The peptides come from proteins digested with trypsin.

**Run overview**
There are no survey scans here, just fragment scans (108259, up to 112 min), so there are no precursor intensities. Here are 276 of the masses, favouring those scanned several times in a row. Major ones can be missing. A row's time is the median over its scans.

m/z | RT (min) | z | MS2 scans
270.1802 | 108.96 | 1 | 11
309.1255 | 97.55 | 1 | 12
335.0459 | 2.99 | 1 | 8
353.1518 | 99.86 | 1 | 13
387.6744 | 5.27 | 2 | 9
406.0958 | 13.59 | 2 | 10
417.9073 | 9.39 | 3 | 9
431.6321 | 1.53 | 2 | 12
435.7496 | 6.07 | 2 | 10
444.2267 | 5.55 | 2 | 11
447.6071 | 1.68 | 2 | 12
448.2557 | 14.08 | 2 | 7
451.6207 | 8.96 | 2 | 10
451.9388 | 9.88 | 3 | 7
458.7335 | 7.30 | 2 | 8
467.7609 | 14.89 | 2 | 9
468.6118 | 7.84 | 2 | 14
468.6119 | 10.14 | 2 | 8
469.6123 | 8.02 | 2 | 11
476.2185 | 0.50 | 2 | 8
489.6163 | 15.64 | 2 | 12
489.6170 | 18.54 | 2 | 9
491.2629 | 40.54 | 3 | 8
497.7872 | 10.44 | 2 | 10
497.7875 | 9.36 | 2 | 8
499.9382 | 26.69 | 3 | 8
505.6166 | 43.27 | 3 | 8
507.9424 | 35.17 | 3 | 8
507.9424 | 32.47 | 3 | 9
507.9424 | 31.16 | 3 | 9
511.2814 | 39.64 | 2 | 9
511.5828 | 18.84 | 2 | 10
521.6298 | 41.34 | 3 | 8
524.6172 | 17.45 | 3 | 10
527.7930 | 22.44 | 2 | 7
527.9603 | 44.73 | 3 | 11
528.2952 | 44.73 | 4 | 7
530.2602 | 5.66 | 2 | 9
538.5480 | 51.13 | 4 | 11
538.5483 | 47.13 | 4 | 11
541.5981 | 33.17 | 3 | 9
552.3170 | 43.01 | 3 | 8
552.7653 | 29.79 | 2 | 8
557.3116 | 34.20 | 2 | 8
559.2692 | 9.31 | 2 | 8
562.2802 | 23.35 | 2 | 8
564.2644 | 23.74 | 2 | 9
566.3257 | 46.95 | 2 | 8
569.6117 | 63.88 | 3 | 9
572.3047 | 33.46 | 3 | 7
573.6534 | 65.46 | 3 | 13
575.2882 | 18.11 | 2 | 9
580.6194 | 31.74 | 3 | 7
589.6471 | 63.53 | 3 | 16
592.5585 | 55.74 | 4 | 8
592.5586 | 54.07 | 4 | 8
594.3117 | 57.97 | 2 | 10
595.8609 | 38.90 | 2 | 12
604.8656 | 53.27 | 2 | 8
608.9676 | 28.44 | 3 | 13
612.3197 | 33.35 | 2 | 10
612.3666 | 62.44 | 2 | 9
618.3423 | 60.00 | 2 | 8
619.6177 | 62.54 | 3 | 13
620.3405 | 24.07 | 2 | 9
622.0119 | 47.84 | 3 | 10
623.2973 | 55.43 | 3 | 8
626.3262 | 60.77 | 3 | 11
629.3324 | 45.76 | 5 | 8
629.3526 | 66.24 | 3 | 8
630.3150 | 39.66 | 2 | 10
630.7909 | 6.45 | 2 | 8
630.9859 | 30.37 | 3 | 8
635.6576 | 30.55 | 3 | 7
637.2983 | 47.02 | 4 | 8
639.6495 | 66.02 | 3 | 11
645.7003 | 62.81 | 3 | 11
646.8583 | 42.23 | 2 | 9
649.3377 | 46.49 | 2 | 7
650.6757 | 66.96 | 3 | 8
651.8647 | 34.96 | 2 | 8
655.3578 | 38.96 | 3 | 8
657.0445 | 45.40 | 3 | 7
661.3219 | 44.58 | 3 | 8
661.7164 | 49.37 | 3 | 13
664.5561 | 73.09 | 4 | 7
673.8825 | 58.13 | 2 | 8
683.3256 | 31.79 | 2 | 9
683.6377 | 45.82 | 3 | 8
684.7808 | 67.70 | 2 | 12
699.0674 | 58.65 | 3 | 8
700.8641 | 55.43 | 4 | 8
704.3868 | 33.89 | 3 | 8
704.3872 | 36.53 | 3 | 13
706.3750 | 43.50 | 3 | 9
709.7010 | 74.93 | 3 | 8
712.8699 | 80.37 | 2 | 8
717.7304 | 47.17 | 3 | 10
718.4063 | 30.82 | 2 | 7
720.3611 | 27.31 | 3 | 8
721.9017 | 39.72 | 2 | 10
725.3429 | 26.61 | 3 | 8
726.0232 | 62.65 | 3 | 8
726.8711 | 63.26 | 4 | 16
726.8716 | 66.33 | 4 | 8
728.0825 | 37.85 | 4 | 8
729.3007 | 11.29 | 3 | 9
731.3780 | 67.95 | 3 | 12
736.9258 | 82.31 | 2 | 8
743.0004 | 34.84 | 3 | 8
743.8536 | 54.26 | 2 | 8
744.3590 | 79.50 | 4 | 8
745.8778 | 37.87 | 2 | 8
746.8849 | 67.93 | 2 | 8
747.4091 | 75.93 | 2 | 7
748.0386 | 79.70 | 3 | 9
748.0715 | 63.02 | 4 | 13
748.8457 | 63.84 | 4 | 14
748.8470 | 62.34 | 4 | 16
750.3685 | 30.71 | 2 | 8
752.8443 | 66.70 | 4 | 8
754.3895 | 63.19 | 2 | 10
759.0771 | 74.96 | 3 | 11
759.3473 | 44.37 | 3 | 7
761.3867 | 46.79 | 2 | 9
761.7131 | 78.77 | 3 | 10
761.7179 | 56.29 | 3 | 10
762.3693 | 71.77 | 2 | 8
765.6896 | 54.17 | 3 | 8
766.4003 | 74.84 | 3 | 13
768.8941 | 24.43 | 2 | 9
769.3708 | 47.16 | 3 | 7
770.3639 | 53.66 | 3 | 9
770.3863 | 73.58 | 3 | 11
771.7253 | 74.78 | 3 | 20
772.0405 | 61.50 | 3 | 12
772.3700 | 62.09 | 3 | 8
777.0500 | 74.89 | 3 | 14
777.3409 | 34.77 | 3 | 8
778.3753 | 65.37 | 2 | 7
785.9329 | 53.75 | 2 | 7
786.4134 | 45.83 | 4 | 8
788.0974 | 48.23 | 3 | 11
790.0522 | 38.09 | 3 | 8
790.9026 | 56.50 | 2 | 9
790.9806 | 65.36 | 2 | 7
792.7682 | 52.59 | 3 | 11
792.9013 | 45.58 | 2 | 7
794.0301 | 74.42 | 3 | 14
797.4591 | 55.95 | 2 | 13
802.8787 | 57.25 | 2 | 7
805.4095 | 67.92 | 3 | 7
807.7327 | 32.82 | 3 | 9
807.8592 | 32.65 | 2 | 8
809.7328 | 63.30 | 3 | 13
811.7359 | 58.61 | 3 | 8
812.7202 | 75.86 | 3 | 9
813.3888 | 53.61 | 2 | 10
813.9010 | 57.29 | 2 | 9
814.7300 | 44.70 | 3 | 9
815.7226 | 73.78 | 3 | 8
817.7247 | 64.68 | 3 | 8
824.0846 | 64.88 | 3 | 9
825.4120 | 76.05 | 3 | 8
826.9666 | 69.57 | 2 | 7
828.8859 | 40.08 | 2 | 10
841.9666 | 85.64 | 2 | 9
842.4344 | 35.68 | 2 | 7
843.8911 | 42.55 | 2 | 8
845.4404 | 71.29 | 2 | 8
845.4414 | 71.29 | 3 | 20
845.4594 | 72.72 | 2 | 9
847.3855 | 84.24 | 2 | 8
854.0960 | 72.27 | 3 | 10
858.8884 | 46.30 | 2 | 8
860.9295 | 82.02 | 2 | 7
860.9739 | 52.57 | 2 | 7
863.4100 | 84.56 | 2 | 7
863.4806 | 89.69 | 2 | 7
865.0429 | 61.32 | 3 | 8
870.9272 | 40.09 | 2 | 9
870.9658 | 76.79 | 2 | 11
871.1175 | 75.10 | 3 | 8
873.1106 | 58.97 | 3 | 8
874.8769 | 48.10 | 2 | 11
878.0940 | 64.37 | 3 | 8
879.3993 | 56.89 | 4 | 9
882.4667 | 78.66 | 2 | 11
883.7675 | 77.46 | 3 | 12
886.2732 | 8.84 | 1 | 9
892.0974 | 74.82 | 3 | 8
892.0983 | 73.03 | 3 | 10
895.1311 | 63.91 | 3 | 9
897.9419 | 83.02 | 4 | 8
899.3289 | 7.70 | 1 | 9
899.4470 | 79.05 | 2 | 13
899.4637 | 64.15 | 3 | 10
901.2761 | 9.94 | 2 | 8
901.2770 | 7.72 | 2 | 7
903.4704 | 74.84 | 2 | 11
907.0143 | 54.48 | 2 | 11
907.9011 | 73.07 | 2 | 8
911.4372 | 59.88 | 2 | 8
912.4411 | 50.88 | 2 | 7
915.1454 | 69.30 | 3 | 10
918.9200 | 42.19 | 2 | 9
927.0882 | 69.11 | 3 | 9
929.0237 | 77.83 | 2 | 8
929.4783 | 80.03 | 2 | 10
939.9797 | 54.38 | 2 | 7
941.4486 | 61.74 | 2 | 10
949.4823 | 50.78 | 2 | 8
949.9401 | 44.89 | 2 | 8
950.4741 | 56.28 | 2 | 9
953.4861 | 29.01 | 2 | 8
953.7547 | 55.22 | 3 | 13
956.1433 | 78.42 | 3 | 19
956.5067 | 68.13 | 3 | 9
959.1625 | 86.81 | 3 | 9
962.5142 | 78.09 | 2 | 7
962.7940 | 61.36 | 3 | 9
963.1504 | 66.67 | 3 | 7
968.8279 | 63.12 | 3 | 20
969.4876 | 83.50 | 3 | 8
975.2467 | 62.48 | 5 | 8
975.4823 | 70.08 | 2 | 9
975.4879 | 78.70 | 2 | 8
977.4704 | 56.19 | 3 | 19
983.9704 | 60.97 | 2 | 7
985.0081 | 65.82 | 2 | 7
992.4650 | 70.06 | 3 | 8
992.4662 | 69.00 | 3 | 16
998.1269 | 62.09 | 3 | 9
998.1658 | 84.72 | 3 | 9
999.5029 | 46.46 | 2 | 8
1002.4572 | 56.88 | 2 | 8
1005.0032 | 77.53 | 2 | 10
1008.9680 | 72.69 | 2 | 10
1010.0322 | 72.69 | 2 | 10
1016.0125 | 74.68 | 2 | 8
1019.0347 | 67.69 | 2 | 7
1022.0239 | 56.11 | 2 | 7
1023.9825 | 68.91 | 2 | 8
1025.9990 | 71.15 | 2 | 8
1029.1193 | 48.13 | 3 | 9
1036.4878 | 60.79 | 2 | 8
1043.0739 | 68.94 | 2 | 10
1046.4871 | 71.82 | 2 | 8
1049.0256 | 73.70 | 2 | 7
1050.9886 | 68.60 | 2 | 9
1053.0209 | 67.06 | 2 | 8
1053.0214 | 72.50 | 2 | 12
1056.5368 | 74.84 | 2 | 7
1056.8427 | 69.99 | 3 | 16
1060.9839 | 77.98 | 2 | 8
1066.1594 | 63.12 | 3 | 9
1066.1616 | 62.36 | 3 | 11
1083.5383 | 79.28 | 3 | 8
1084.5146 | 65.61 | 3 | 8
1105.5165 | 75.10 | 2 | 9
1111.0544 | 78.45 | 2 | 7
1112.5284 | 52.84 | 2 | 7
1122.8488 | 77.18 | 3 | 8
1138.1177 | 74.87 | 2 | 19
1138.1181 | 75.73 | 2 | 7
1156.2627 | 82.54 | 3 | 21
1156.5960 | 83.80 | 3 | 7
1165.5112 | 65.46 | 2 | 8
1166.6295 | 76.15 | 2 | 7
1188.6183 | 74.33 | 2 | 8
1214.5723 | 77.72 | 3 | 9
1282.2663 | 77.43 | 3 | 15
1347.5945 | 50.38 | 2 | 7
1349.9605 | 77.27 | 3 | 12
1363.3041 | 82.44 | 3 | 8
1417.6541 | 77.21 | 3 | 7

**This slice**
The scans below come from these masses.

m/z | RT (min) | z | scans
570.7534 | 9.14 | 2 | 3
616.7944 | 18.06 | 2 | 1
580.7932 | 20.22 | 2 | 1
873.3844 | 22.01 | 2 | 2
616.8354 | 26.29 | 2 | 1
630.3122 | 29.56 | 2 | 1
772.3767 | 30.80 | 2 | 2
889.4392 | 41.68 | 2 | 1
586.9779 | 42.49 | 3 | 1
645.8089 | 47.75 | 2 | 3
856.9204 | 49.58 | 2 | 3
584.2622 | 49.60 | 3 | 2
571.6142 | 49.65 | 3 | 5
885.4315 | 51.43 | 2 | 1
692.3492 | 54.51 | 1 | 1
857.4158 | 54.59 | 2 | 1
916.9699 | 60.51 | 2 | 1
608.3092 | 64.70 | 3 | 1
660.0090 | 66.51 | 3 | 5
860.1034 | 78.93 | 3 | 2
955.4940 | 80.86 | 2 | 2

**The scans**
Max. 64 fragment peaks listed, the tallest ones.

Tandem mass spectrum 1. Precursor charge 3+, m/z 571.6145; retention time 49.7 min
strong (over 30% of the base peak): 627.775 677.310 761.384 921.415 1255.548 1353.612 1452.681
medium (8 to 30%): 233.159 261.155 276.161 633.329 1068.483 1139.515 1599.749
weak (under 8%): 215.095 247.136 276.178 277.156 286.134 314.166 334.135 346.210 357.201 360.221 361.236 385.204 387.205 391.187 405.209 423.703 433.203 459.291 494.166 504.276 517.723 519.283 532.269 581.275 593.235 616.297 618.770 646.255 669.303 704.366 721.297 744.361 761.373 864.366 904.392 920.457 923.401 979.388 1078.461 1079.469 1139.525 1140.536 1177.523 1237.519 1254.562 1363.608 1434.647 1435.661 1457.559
First choice: LFVVDAFC(+57.02)GANKDTR 99%
Interpreted peaks: 1452.681 -> y13 | 1353.612 -> y12 | 677.310 -> y12 2+ | 921.415 -> y8 | 627.775 -> y11 2+ | 761.384 -> y7 | 1068.483 -> y9 | 1599.749 -> y14 | 276.161 -> y2 | 261.155 -> b2 | 233.159 -> a2 | 633.329 -> y5 | 704.366 -> y6 | 1254.562 -> y11 | 385.204 -> int VVDA | 360.221 -> b3 | 391.187 -> y3 | 314.166 -> int VVD | 433.203 -> int VDAF | 1237.519 -> y11-NH3 | 1435.661 -> y13-NH3 | 904.392 -> y8-NH3 | 618.770 -> y11-H2O 2+ | 744.361 -> y7-NH3 | 519.283 -> y4 | 334.135 -> int DAF | 616.297 -> y5-NH3 | 1434.647 -> y13-H2O | 494.166 -> int DAFC(+57.02) | 1140.536 -> y10 iso1 | 1177.523 -> b11-NH3 | 1139.525 -> y10 | 459.291 -> b4 | 346.210 -> int FVV

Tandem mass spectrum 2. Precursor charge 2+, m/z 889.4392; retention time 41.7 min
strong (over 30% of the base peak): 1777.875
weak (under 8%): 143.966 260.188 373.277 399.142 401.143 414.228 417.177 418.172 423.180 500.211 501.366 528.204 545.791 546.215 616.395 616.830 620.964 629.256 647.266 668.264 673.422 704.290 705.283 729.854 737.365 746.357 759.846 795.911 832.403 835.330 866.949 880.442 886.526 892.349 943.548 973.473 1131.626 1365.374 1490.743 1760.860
First choice: MGVEETGMGNVGDKILK 99%
Interpreted peaks: 1777.875 -> p | 943.548 -> y9 | 1490.743 -> y14 | 880.442 -> p-H2O 2+ | 417.177 -> b4 | 616.395 -> y5 | 835.330 -> b8 | 647.266 -> b6 | 501.366 -> y4 | 616.830 -> y12 2+ | 673.422 -> y6 | 373.277 -> y3 | 704.290 -> b7 | 737.365 -> y14-NH3 2+ | 629.256 -> b6-H2O | 759.846 -> b15 2+ | 886.526 -> y8 | 528.204 -> b5-H2O | 1131.626 -> y11 | 892.349 -> b9 | 546.215 -> b5

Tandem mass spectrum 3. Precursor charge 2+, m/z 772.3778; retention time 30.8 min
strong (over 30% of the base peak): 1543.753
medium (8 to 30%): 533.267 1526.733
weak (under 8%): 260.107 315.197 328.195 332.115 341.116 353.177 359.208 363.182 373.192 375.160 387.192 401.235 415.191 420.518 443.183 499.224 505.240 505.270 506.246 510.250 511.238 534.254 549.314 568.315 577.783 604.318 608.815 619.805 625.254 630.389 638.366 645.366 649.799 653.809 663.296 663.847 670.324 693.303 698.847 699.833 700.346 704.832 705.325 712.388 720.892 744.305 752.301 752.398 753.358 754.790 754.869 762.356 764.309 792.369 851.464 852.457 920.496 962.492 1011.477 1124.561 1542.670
First choice: FGTNIC(+57.02)VNKFDTK 99%
Interpreted peaks: 1543.753 -> p | 533.267 -> b5 | 1124.561 -> y9 | 752.398 -> y6 | 505.270 -> a5 | 1011.477 -> y8 | 619.805 -> y10 2+ | 506.246 -> y8 2+ | 510.250 -> y4 | 851.464 -> y7 | 363.182 -> y3 | 698.847 -> y12 2+ | 670.324 -> y11 2+ | 792.369 -> b7 | 693.303 -> b6

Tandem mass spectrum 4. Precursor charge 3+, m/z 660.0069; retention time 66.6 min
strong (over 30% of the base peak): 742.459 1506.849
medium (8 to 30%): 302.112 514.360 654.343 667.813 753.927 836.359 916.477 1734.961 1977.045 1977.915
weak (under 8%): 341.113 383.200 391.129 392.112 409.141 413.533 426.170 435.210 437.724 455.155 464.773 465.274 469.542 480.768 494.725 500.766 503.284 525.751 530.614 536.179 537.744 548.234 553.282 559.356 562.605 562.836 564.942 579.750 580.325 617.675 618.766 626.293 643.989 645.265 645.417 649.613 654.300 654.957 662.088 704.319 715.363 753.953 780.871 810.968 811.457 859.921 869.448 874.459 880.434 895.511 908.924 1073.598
First choice: ENNNPERPVWPMIILR 90%
Interpreted peaks: 742.459 -> y6 | 1506.849 -> y12 | 753.927 -> y12 2+ | 1734.961 -> y14 | 836.359 -> b7-H2O | 654.343 -> p-NH3 3+ | 916.477 -> y15-NH3 2+ | 645.417 -> y5 | 810.968 -> y13 2+ | 525.751 -> b9 2+ | 562.836 -> y9 2+ | 455.155 -> b4-NH3 | 464.773 -> y7 2+ | 341.113 -> b3-NH3 | 780.871 -> b13-NH3 2+

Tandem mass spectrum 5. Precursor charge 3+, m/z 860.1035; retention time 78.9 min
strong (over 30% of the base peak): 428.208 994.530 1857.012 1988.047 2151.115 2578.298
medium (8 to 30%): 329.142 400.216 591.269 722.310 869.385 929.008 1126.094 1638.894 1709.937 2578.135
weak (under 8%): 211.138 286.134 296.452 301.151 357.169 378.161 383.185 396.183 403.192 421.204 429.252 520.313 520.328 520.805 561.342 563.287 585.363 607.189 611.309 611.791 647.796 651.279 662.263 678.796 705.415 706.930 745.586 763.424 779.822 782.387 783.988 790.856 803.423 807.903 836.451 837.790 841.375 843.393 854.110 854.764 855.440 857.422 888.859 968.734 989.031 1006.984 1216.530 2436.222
First choice: AAADVYMFANDQLEPLIKAN(+0.98)AIAK 60%
Interpreted peaks: 2578.298 -> p | 1988.047 -> y18 | 2151.115 -> y19 | 1857.012 -> y17 | 994.530 -> y18 2+ | 428.208 -> b5 | 1709.937 -> y16 | 591.269 -> b6 | 929.008 -> y17 2+ | 722.310 -> b7 | 400.216 -> a5 | 329.142 -> b4 | 869.385 -> b8 | 1638.894 -> y15 | 2436.222 -> y22 | 854.110 -> p-H2O 3+ | 520.328 -> y10 2+ | 705.415 -> y13 2+ | 301.151 -> a4

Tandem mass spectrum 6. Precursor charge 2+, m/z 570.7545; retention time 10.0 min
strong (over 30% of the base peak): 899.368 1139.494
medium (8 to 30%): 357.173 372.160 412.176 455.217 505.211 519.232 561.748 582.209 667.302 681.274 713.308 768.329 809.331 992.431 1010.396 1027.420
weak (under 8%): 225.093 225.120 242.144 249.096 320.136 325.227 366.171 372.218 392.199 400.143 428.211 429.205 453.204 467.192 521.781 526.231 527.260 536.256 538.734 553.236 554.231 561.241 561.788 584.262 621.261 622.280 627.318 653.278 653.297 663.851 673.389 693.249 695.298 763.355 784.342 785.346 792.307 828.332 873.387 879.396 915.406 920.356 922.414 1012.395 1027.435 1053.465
First choice: LQDAEEHVEA 99%
Interpreted peaks: 899.368 -> y8 | 505.211 -> y9-H2O 2+ | 455.217 -> y4 | 561.748 -> p-H2O 2+ | 357.173 -> b3 | 412.176 -> b7 2+ | 1010.396 -> y9-NH3 | 713.308 -> y6 | 242.144 -> b2 | 922.414 -> b8 | 584.262 -> y5 | 695.298 -> y6-H2O | 784.342 -> y7 | 453.204 -> b8-NH3 2+ | 526.231 -> b9 2+ | 366.171 -> int EHV | 1027.435 -> y9 | 225.120 -> b2-NH3 | 428.211 -> b4

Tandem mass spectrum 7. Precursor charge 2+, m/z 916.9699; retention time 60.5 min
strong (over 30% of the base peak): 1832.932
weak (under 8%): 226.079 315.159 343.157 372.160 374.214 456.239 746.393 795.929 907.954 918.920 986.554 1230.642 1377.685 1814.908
First choice: NEVIFDELEEIKAQR 90%
Interpreted peaks: 343.157 -> b3 | 456.239 -> b4 | 374.214 -> y3 | 1377.685 -> y11 | 907.954 -> p-H2O 2+ | 226.079 -> b2-H2O | 1230.642 -> y10 | 986.554 -> y8 | 315.159 -> a3

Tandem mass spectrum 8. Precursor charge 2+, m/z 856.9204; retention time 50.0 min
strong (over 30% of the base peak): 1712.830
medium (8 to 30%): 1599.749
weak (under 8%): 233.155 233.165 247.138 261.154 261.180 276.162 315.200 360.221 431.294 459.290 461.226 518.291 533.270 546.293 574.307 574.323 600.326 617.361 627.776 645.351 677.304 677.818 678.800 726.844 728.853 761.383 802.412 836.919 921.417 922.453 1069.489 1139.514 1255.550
The same neutral mass as scan 1, at another charge and at about the same time. The peaks in common include scan 1's b4, y2, y7, y8, y10, y11 2+, y12 2+ and y14.
First choice: LFVVDAFC(+57.02)GANKDTR 99%
Interpreted peaks: 1712.830 -> p | 1599.749 -> y14 | 677.304 -> y12 2+ | 1139.514 -> y10 | 360.221 -> b3 | 261.154 -> b2 | 645.351 -> b6 | 276.162 -> y2 | 726.844 -> y13 2+ | 921.417 -> y8 | 761.383 -> y7 | 627.776 -> y11 2+ | 459.290 -> b4 | 233.165 -> a2 | 574.323 -> b5 | 617.361 -> a6

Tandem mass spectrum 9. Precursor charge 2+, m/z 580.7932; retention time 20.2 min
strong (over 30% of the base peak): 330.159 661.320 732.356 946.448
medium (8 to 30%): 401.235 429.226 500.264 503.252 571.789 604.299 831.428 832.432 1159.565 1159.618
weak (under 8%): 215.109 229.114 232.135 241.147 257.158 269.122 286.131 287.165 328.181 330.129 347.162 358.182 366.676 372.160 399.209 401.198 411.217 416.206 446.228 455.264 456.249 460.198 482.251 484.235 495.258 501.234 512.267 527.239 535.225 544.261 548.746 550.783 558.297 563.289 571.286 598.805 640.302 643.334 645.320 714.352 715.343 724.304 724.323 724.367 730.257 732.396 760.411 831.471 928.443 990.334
First choice: TLDVAGTGVDGR 99%
Interpreted peaks: 732.356 -> y8 | 661.320 -> y7 | 330.159 -> b3 | 946.448 -> y10 | 503.252 -> y5 | 832.432 -> y9 iso1 | 831.428 -> y9 | 429.226 -> b4 | 604.299 -> y6 | 401.235 -> a4 | 571.789 -> p-H2O 2+ | 500.264 -> b5 | 232.135 -> y2 | 411.217 -> b4-H2O | 328.181 -> int LDV | 714.352 -> y8-H2O | 715.343 -> b8 | 928.443 -> y10-H2O | 446.228 -> y4 | 215.109 -> y2-NH3 | 347.162 -> y3 | 482.251 -> b5-H2O | 366.676 -> y8 2+ | 229.114 -> int LD

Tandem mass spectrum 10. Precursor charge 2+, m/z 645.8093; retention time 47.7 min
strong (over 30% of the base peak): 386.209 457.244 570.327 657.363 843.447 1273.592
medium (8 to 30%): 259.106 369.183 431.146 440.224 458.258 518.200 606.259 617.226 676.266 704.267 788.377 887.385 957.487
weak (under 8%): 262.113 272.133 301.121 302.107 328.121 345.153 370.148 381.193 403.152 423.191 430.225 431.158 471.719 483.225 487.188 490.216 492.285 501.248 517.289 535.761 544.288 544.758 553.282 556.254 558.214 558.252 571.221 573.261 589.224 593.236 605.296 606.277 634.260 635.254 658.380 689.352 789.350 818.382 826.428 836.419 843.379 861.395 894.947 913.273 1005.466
First choice: GEFNWSLAPNR 99%
Interpreted peaks: 657.363 -> y6 | 386.209 -> y3 | 843.447 -> y7 | 570.327 -> y5 | 457.244 -> y4 | 957.487 -> y8 | 887.385 -> b8-H2O | 369.183 -> y3-NH3 | 440.224 -> y4-NH3 | 606.259 -> a5 | 617.226 -> b5-NH3 | 704.267 -> b6-NH3 | 431.158 -> b4-NH3 | 826.428 -> y7-NH3 | 272.133 -> y2-NH3 | 634.260 -> b5

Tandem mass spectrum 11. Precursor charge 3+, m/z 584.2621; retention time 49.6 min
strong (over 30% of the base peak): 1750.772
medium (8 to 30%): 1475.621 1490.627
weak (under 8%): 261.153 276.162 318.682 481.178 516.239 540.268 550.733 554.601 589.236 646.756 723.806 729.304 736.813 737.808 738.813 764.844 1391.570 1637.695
First choice: LFVVDAFC(+57.02)GANKDTR with a calcium ion in place of two protons (+37.947 Da) (unlocalised) 40%
Interpreted peaks: 1750.772 -> p | 1490.627 -> y13 | 1475.621 -> b13 | 1391.570 -> y12 | 1637.695 -> y14 | 276.162 -> y2 | 261.153 -> b2 | 646.756 -> y11 2+ | 729.304 -> b13-H2O 2+ | 736.813 -> y13-H2O 2+

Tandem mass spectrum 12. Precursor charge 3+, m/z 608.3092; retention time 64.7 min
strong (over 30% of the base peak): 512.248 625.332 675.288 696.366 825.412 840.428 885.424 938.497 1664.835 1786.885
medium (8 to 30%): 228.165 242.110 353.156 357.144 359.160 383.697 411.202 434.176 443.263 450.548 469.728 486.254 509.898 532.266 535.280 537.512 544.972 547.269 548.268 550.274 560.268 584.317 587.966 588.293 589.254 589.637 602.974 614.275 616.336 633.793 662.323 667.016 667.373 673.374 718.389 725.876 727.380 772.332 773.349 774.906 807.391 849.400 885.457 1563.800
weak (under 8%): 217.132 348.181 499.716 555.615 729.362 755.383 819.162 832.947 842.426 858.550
First choice: GTTDDKGPILEALYAMK 99%
Interpreted peaks: 825.412 -> y7 | 512.248 -> y4 | 696.366 -> y6 | 1664.835 -> y15 | 885.424 -> b9 | 938.497 -> y8 | 675.288 -> b7 | 625.332 -> y5 | 1563.800 -> y14 | 242.110 -> b3-H2O | 667.373 -> y12 2+ | 807.391 -> y7-H2O | 357.144 -> b4-H2O | 772.332 -> b8 | 555.615 -> y15 3+ | 729.362 -> b14-NH3 2+

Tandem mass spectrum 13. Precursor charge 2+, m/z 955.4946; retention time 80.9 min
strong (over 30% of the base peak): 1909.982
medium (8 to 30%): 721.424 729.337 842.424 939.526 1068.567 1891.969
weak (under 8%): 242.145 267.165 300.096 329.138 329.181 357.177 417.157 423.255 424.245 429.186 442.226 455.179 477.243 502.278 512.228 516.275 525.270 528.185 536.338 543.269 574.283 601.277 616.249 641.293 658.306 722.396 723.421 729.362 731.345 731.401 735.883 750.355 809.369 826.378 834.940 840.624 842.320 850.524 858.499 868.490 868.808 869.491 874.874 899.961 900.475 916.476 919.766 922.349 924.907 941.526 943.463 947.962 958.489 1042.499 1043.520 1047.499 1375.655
First choice: LQEATDALEAFGQIYLK 99%
Interpreted peaks: 1909.982 -> p | 1068.567 -> y9 | 842.424 -> b8 | 721.424 -> y6 | 729.337 -> b7 | 939.526 -> y8 | 543.269 -> b5 | 834.940 -> y15 2+ | 536.338 -> y4 | 868.490 -> y7 | 658.306 -> b6 | 525.270 -> b5-H2O | 1042.499 -> b10 | 423.255 -> y3 | 417.157 -> int EATD | 442.226 -> b4

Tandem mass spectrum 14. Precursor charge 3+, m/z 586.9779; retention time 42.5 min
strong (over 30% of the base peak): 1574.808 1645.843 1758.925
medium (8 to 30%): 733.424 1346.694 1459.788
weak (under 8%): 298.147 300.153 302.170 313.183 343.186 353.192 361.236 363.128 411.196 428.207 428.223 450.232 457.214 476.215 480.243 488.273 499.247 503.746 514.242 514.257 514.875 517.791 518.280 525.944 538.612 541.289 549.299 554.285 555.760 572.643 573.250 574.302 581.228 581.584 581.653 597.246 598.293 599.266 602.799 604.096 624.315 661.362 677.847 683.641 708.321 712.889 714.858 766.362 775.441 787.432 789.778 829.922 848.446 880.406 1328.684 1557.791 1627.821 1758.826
First choice: LADLQANGKDPFQITK 99%
Interpreted peaks: 1574.808 -> y14 | 1645.843 -> y15 | 1758.925 -> p | 1459.788 -> y13 | 733.424 -> y6 | 1346.694 -> y12 | 1328.684 -> y12-H2O | 1557.791 -> y14-NH3 | 1627.821 -> y15-H2O | 848.446 -> y7 | 300.153 -> b3 | 766.362 -> b8-NH3 | 541.289 -> b5 | 313.183 -> int LQA | 361.236 -> y3 | 574.302 -> y10 2+

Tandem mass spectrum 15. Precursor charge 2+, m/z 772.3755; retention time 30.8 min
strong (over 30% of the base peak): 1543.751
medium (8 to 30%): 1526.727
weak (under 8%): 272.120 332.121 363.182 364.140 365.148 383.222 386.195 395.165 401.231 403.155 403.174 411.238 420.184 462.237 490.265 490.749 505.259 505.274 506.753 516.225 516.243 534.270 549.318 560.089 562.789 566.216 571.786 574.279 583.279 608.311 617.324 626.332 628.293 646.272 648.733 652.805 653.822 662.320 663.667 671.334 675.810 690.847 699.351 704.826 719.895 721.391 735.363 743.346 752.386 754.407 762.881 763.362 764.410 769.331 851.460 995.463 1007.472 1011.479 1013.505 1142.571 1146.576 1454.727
The same precursor as scan 3 and at about the same time. Recurring here: scan 3's y3, y6, y7 and y8.
First choice: FGTNIC(+57.02)VNKFDTK 90%
Interpreted peaks: 1543.751 -> p | 420.184 -> b4 | 763.362 -> p-H2O 2+ | 403.155 -> b4-NH3 | 752.386 -> y6 | 363.182 -> y3 | 1011.479 -> y8 | 562.789 -> y9 2+ | 735.363 -> y6-NH3 | 516.243 -> b5-NH3 | 851.460 -> y7

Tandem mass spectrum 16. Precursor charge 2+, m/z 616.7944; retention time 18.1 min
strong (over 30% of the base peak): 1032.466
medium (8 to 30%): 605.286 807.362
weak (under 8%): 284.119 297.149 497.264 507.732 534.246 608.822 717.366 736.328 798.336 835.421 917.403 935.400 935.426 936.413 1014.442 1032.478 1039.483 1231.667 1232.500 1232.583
First choice: SIPQAMAETER 99%
Interpreted peaks: 807.362 -> y7 | 605.286 -> y5 | 736.328 -> y6 | 1014.442 -> y9-H2O | 1232.583 -> p | 1032.478 -> y9 | 507.732 -> y9-H2O 2+ | 917.403 -> y8-H2O | 534.246 -> y4 | 935.426 -> y8 | 497.264 -> b5

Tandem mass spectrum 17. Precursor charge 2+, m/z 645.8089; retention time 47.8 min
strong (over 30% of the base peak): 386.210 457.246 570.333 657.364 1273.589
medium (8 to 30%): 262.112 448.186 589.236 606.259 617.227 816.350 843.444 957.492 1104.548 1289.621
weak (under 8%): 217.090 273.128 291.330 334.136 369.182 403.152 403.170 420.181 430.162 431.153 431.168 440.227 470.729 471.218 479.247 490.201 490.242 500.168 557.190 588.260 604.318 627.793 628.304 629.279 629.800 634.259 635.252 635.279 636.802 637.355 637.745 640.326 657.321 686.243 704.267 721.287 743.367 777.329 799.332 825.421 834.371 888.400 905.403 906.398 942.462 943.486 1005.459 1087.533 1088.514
The same precursor as scan 10 and at about the same time. Shared peaks include that scan's b5, y3, y4, y5, y6, y7 and y8.
First choice: GEFNWSLAPNR 99%
Interpreted peaks: 657.364 -> y6 | 386.210 -> y3 | 457.246 -> y4 | 570.333 -> y5 | 843.444 -> y7 | 957.492 -> y8 | 606.259 -> a5 | 816.350 -> b7-H2O | 617.227 -> b5-NH3 | 448.186 -> b4 | 1104.548 -> y9 | 1087.533 -> y9-NH3 | 704.267 -> b6-NH3 | 834.371 -> b7 | 721.287 -> b6 | 431.153 -> b4-NH3 | 636.802 -> p-H2O 2+ | 369.182 -> y3-NH3 | 888.400 -> b8-NH3 | 430.162 -> b4-H2O | 334.136 -> b3 | 470.729 -> y8-NH3 2+ | 440.227 -> y4-NH3 | 825.421 -> y7-H2O | 905.403 -> b8 | 634.259 -> b5 | 640.326 -> y6-NH3 | 479.247 -> y8 2+

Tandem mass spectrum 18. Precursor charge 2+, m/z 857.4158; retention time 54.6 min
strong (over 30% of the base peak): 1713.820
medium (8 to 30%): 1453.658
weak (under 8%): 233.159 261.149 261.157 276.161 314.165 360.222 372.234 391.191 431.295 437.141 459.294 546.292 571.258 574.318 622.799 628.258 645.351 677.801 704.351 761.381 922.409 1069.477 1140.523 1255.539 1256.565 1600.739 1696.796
Relative to scan 8, this peptide measures about 0.99 Da heavier. Recurring here: that scan's b2, b3, b4, b5, b6 and y2. Shifted by that mass, divided by the ion's charge: that scan's y8 to 922.409, y10 to 1140.523, y11 2+ to 628.258, y12 2+ to 677.801, y14 to 1600.739.
First choice: LFVVDAFC(+57.02)GAN(+0.98)KDTR 70%
Interpreted peaks: 1713.820 -> p | 1453.658 -> y13 | 677.801 -> y12 2+ | 360.222 -> b3 | 276.161 -> y2 | 233.159 -> a2 | 922.409 -> y8 | 1069.477 -> y9 | 645.351 -> b6 | 574.318 -> b5 | 261.157 -> b2 | 1600.739 -> y14 | 1140.523 -> y10 | 628.258 -> y11 2+ | 391.191 -> y3 | 1255.539 -> y11 | 459.294 -> b4

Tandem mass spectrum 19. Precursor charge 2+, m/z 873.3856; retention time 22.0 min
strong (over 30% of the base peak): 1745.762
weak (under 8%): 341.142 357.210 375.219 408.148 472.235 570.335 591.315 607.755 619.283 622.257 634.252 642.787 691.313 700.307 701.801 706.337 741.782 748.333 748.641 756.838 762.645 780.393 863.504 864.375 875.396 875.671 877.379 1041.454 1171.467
First choice: AYLDKDYEEDEEVK 90%
Interpreted peaks: 1745.762 -> p | 706.337 -> b6 | 375.219 -> y3 | 877.379 -> y7 | 741.782 -> b12-H2O 2+ | 748.333 -> y6 | 591.315 -> b5 | 619.283 -> y5 | 357.210 -> y3-H2O | 864.375 -> p-H2O 2+

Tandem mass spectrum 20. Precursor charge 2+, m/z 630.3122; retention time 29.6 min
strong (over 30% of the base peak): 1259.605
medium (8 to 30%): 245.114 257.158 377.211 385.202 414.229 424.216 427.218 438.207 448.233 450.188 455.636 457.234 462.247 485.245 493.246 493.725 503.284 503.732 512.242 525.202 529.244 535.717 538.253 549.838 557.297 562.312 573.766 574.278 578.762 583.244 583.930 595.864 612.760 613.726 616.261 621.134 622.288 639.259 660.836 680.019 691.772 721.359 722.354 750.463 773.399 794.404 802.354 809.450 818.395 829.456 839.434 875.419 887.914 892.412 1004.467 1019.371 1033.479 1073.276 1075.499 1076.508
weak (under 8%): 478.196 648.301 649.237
First choice: LAGE(+14.02)GPC(+57.02)VMVGR 80%
Interpreted peaks: 438.207 -> y8 2+ | 529.244 -> y10-H2O 2+ | 538.253 -> y10 2+ | 462.247 -> y4 | 1076.508 -> y10 iso1 | 875.419 -> y8 | 1075.499 -> y10 | 385.202 -> b4 | 818.395 -> y7 | 721.359 -> y6 | 424.216 -> b5-H2O | 573.766 -> y11 2+

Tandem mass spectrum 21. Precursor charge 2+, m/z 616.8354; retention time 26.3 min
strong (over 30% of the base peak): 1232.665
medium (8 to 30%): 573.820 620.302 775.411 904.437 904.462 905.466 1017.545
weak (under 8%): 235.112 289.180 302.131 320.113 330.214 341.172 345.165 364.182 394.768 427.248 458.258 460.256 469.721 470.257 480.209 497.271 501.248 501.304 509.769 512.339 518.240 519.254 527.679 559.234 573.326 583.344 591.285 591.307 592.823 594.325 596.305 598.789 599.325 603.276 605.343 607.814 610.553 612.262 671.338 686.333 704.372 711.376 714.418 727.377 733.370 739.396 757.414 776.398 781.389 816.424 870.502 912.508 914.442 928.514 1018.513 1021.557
First choice: SKIEALLDESK 99%
Interpreted peaks: 1232.665 -> p | 775.411 -> y7 | 1017.545 -> y9 | 904.462 -> y8 | 704.372 -> y6 | 870.502 -> b8 | 458.258 -> b4 | 573.326 -> y10 2+ | 591.307 -> y5 | 757.414 -> y7-H2O

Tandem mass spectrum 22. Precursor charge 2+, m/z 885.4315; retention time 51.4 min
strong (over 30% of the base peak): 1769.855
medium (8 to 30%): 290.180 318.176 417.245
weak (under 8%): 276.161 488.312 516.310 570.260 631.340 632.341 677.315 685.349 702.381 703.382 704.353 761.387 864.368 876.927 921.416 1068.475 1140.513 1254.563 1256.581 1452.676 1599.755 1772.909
Compared with scan 8, the neutral mass is about 57.02 Da heavier. Recurring here: that scan's y2, y7, y8, y12 2+ and y14. Shifted by that mass: scan 8's b2 to 318.176, b3 to 417.245, b4 to 516.310, b5 to 631.340, b6 to 702.381.
First choice: (+57.02)-LFVVDAFC(+57.02)GANKDTR 90%
Interpreted peaks: 1769.855 -> p | 417.245 -> b3 | 318.176 -> b2 | 290.180 -> a2 | 276.161 -> y2 | 761.387 -> y7 | 1599.755 -> y14 | 921.416 -> y8 | 631.340 -> b5 | 1452.676 -> y13 | 1068.475 -> y9 | 702.381 -> b6 | 1254.563 -> y11 | 516.310 -> b4 | 677.315 -> y12 2+ | 876.927 -> p-NH3 2+ | 570.260 -> y10 2+ | 704.353 -> y6

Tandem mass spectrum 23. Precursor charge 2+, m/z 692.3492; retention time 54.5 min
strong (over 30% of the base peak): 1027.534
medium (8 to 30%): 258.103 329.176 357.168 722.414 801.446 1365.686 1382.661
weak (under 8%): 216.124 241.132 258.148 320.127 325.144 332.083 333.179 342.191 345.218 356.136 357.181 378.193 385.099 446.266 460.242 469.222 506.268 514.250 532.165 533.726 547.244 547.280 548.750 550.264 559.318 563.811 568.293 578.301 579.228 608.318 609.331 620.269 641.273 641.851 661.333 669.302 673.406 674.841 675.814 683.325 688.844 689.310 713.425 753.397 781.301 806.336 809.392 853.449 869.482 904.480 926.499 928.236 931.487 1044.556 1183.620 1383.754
First choice: unidentified

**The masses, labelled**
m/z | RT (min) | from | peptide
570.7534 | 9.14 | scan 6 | LQDAEEHVEA
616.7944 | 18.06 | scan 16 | SIPQAMAETER
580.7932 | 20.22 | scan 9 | TLDVAGTGVDGR
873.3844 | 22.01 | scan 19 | AYLDKDYEEDEEVK
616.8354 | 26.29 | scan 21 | SKIEALLDESK
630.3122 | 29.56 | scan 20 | LAGE(+14.02)GPC(+57.02)VMVGR (uncertain)
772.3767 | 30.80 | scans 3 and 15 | FGTNIC(+57.02)VNKFDTK
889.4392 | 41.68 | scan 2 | MGVEETGMGNVGDKILK
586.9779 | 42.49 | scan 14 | LADLQANGKDPFQITK
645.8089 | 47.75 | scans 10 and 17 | GEFNWSLAPNR
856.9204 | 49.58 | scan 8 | LFVVDAFC(+57.02)GANKDTR
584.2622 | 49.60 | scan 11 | LFVVDAFC(+57.02)GANKDTR and a calcium ion in place of two protons (+37.947 Da), position not fixed by the fragments (only a guess)
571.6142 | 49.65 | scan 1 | LFVVDAFC(+57.02)GANKDTR
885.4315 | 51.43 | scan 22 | (+57.02)-LFVVDAFC(+57.02)GANKDTR
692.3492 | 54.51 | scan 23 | unknown
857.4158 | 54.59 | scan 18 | LFVVDAFC(+57.02)GAN(+0.98)KDTR (uncertain)
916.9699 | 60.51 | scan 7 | NEVIFDELEEIKAQR
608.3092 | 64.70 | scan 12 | GTTDDKGPILEALYAMK
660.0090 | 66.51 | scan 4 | ENNNPERPVWPMIILR
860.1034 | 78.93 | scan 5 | AAADVYMFANDQLEPLIKAN(+0.98)AIAK (uncertain)
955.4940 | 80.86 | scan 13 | LQEATDALEAFGQIYLK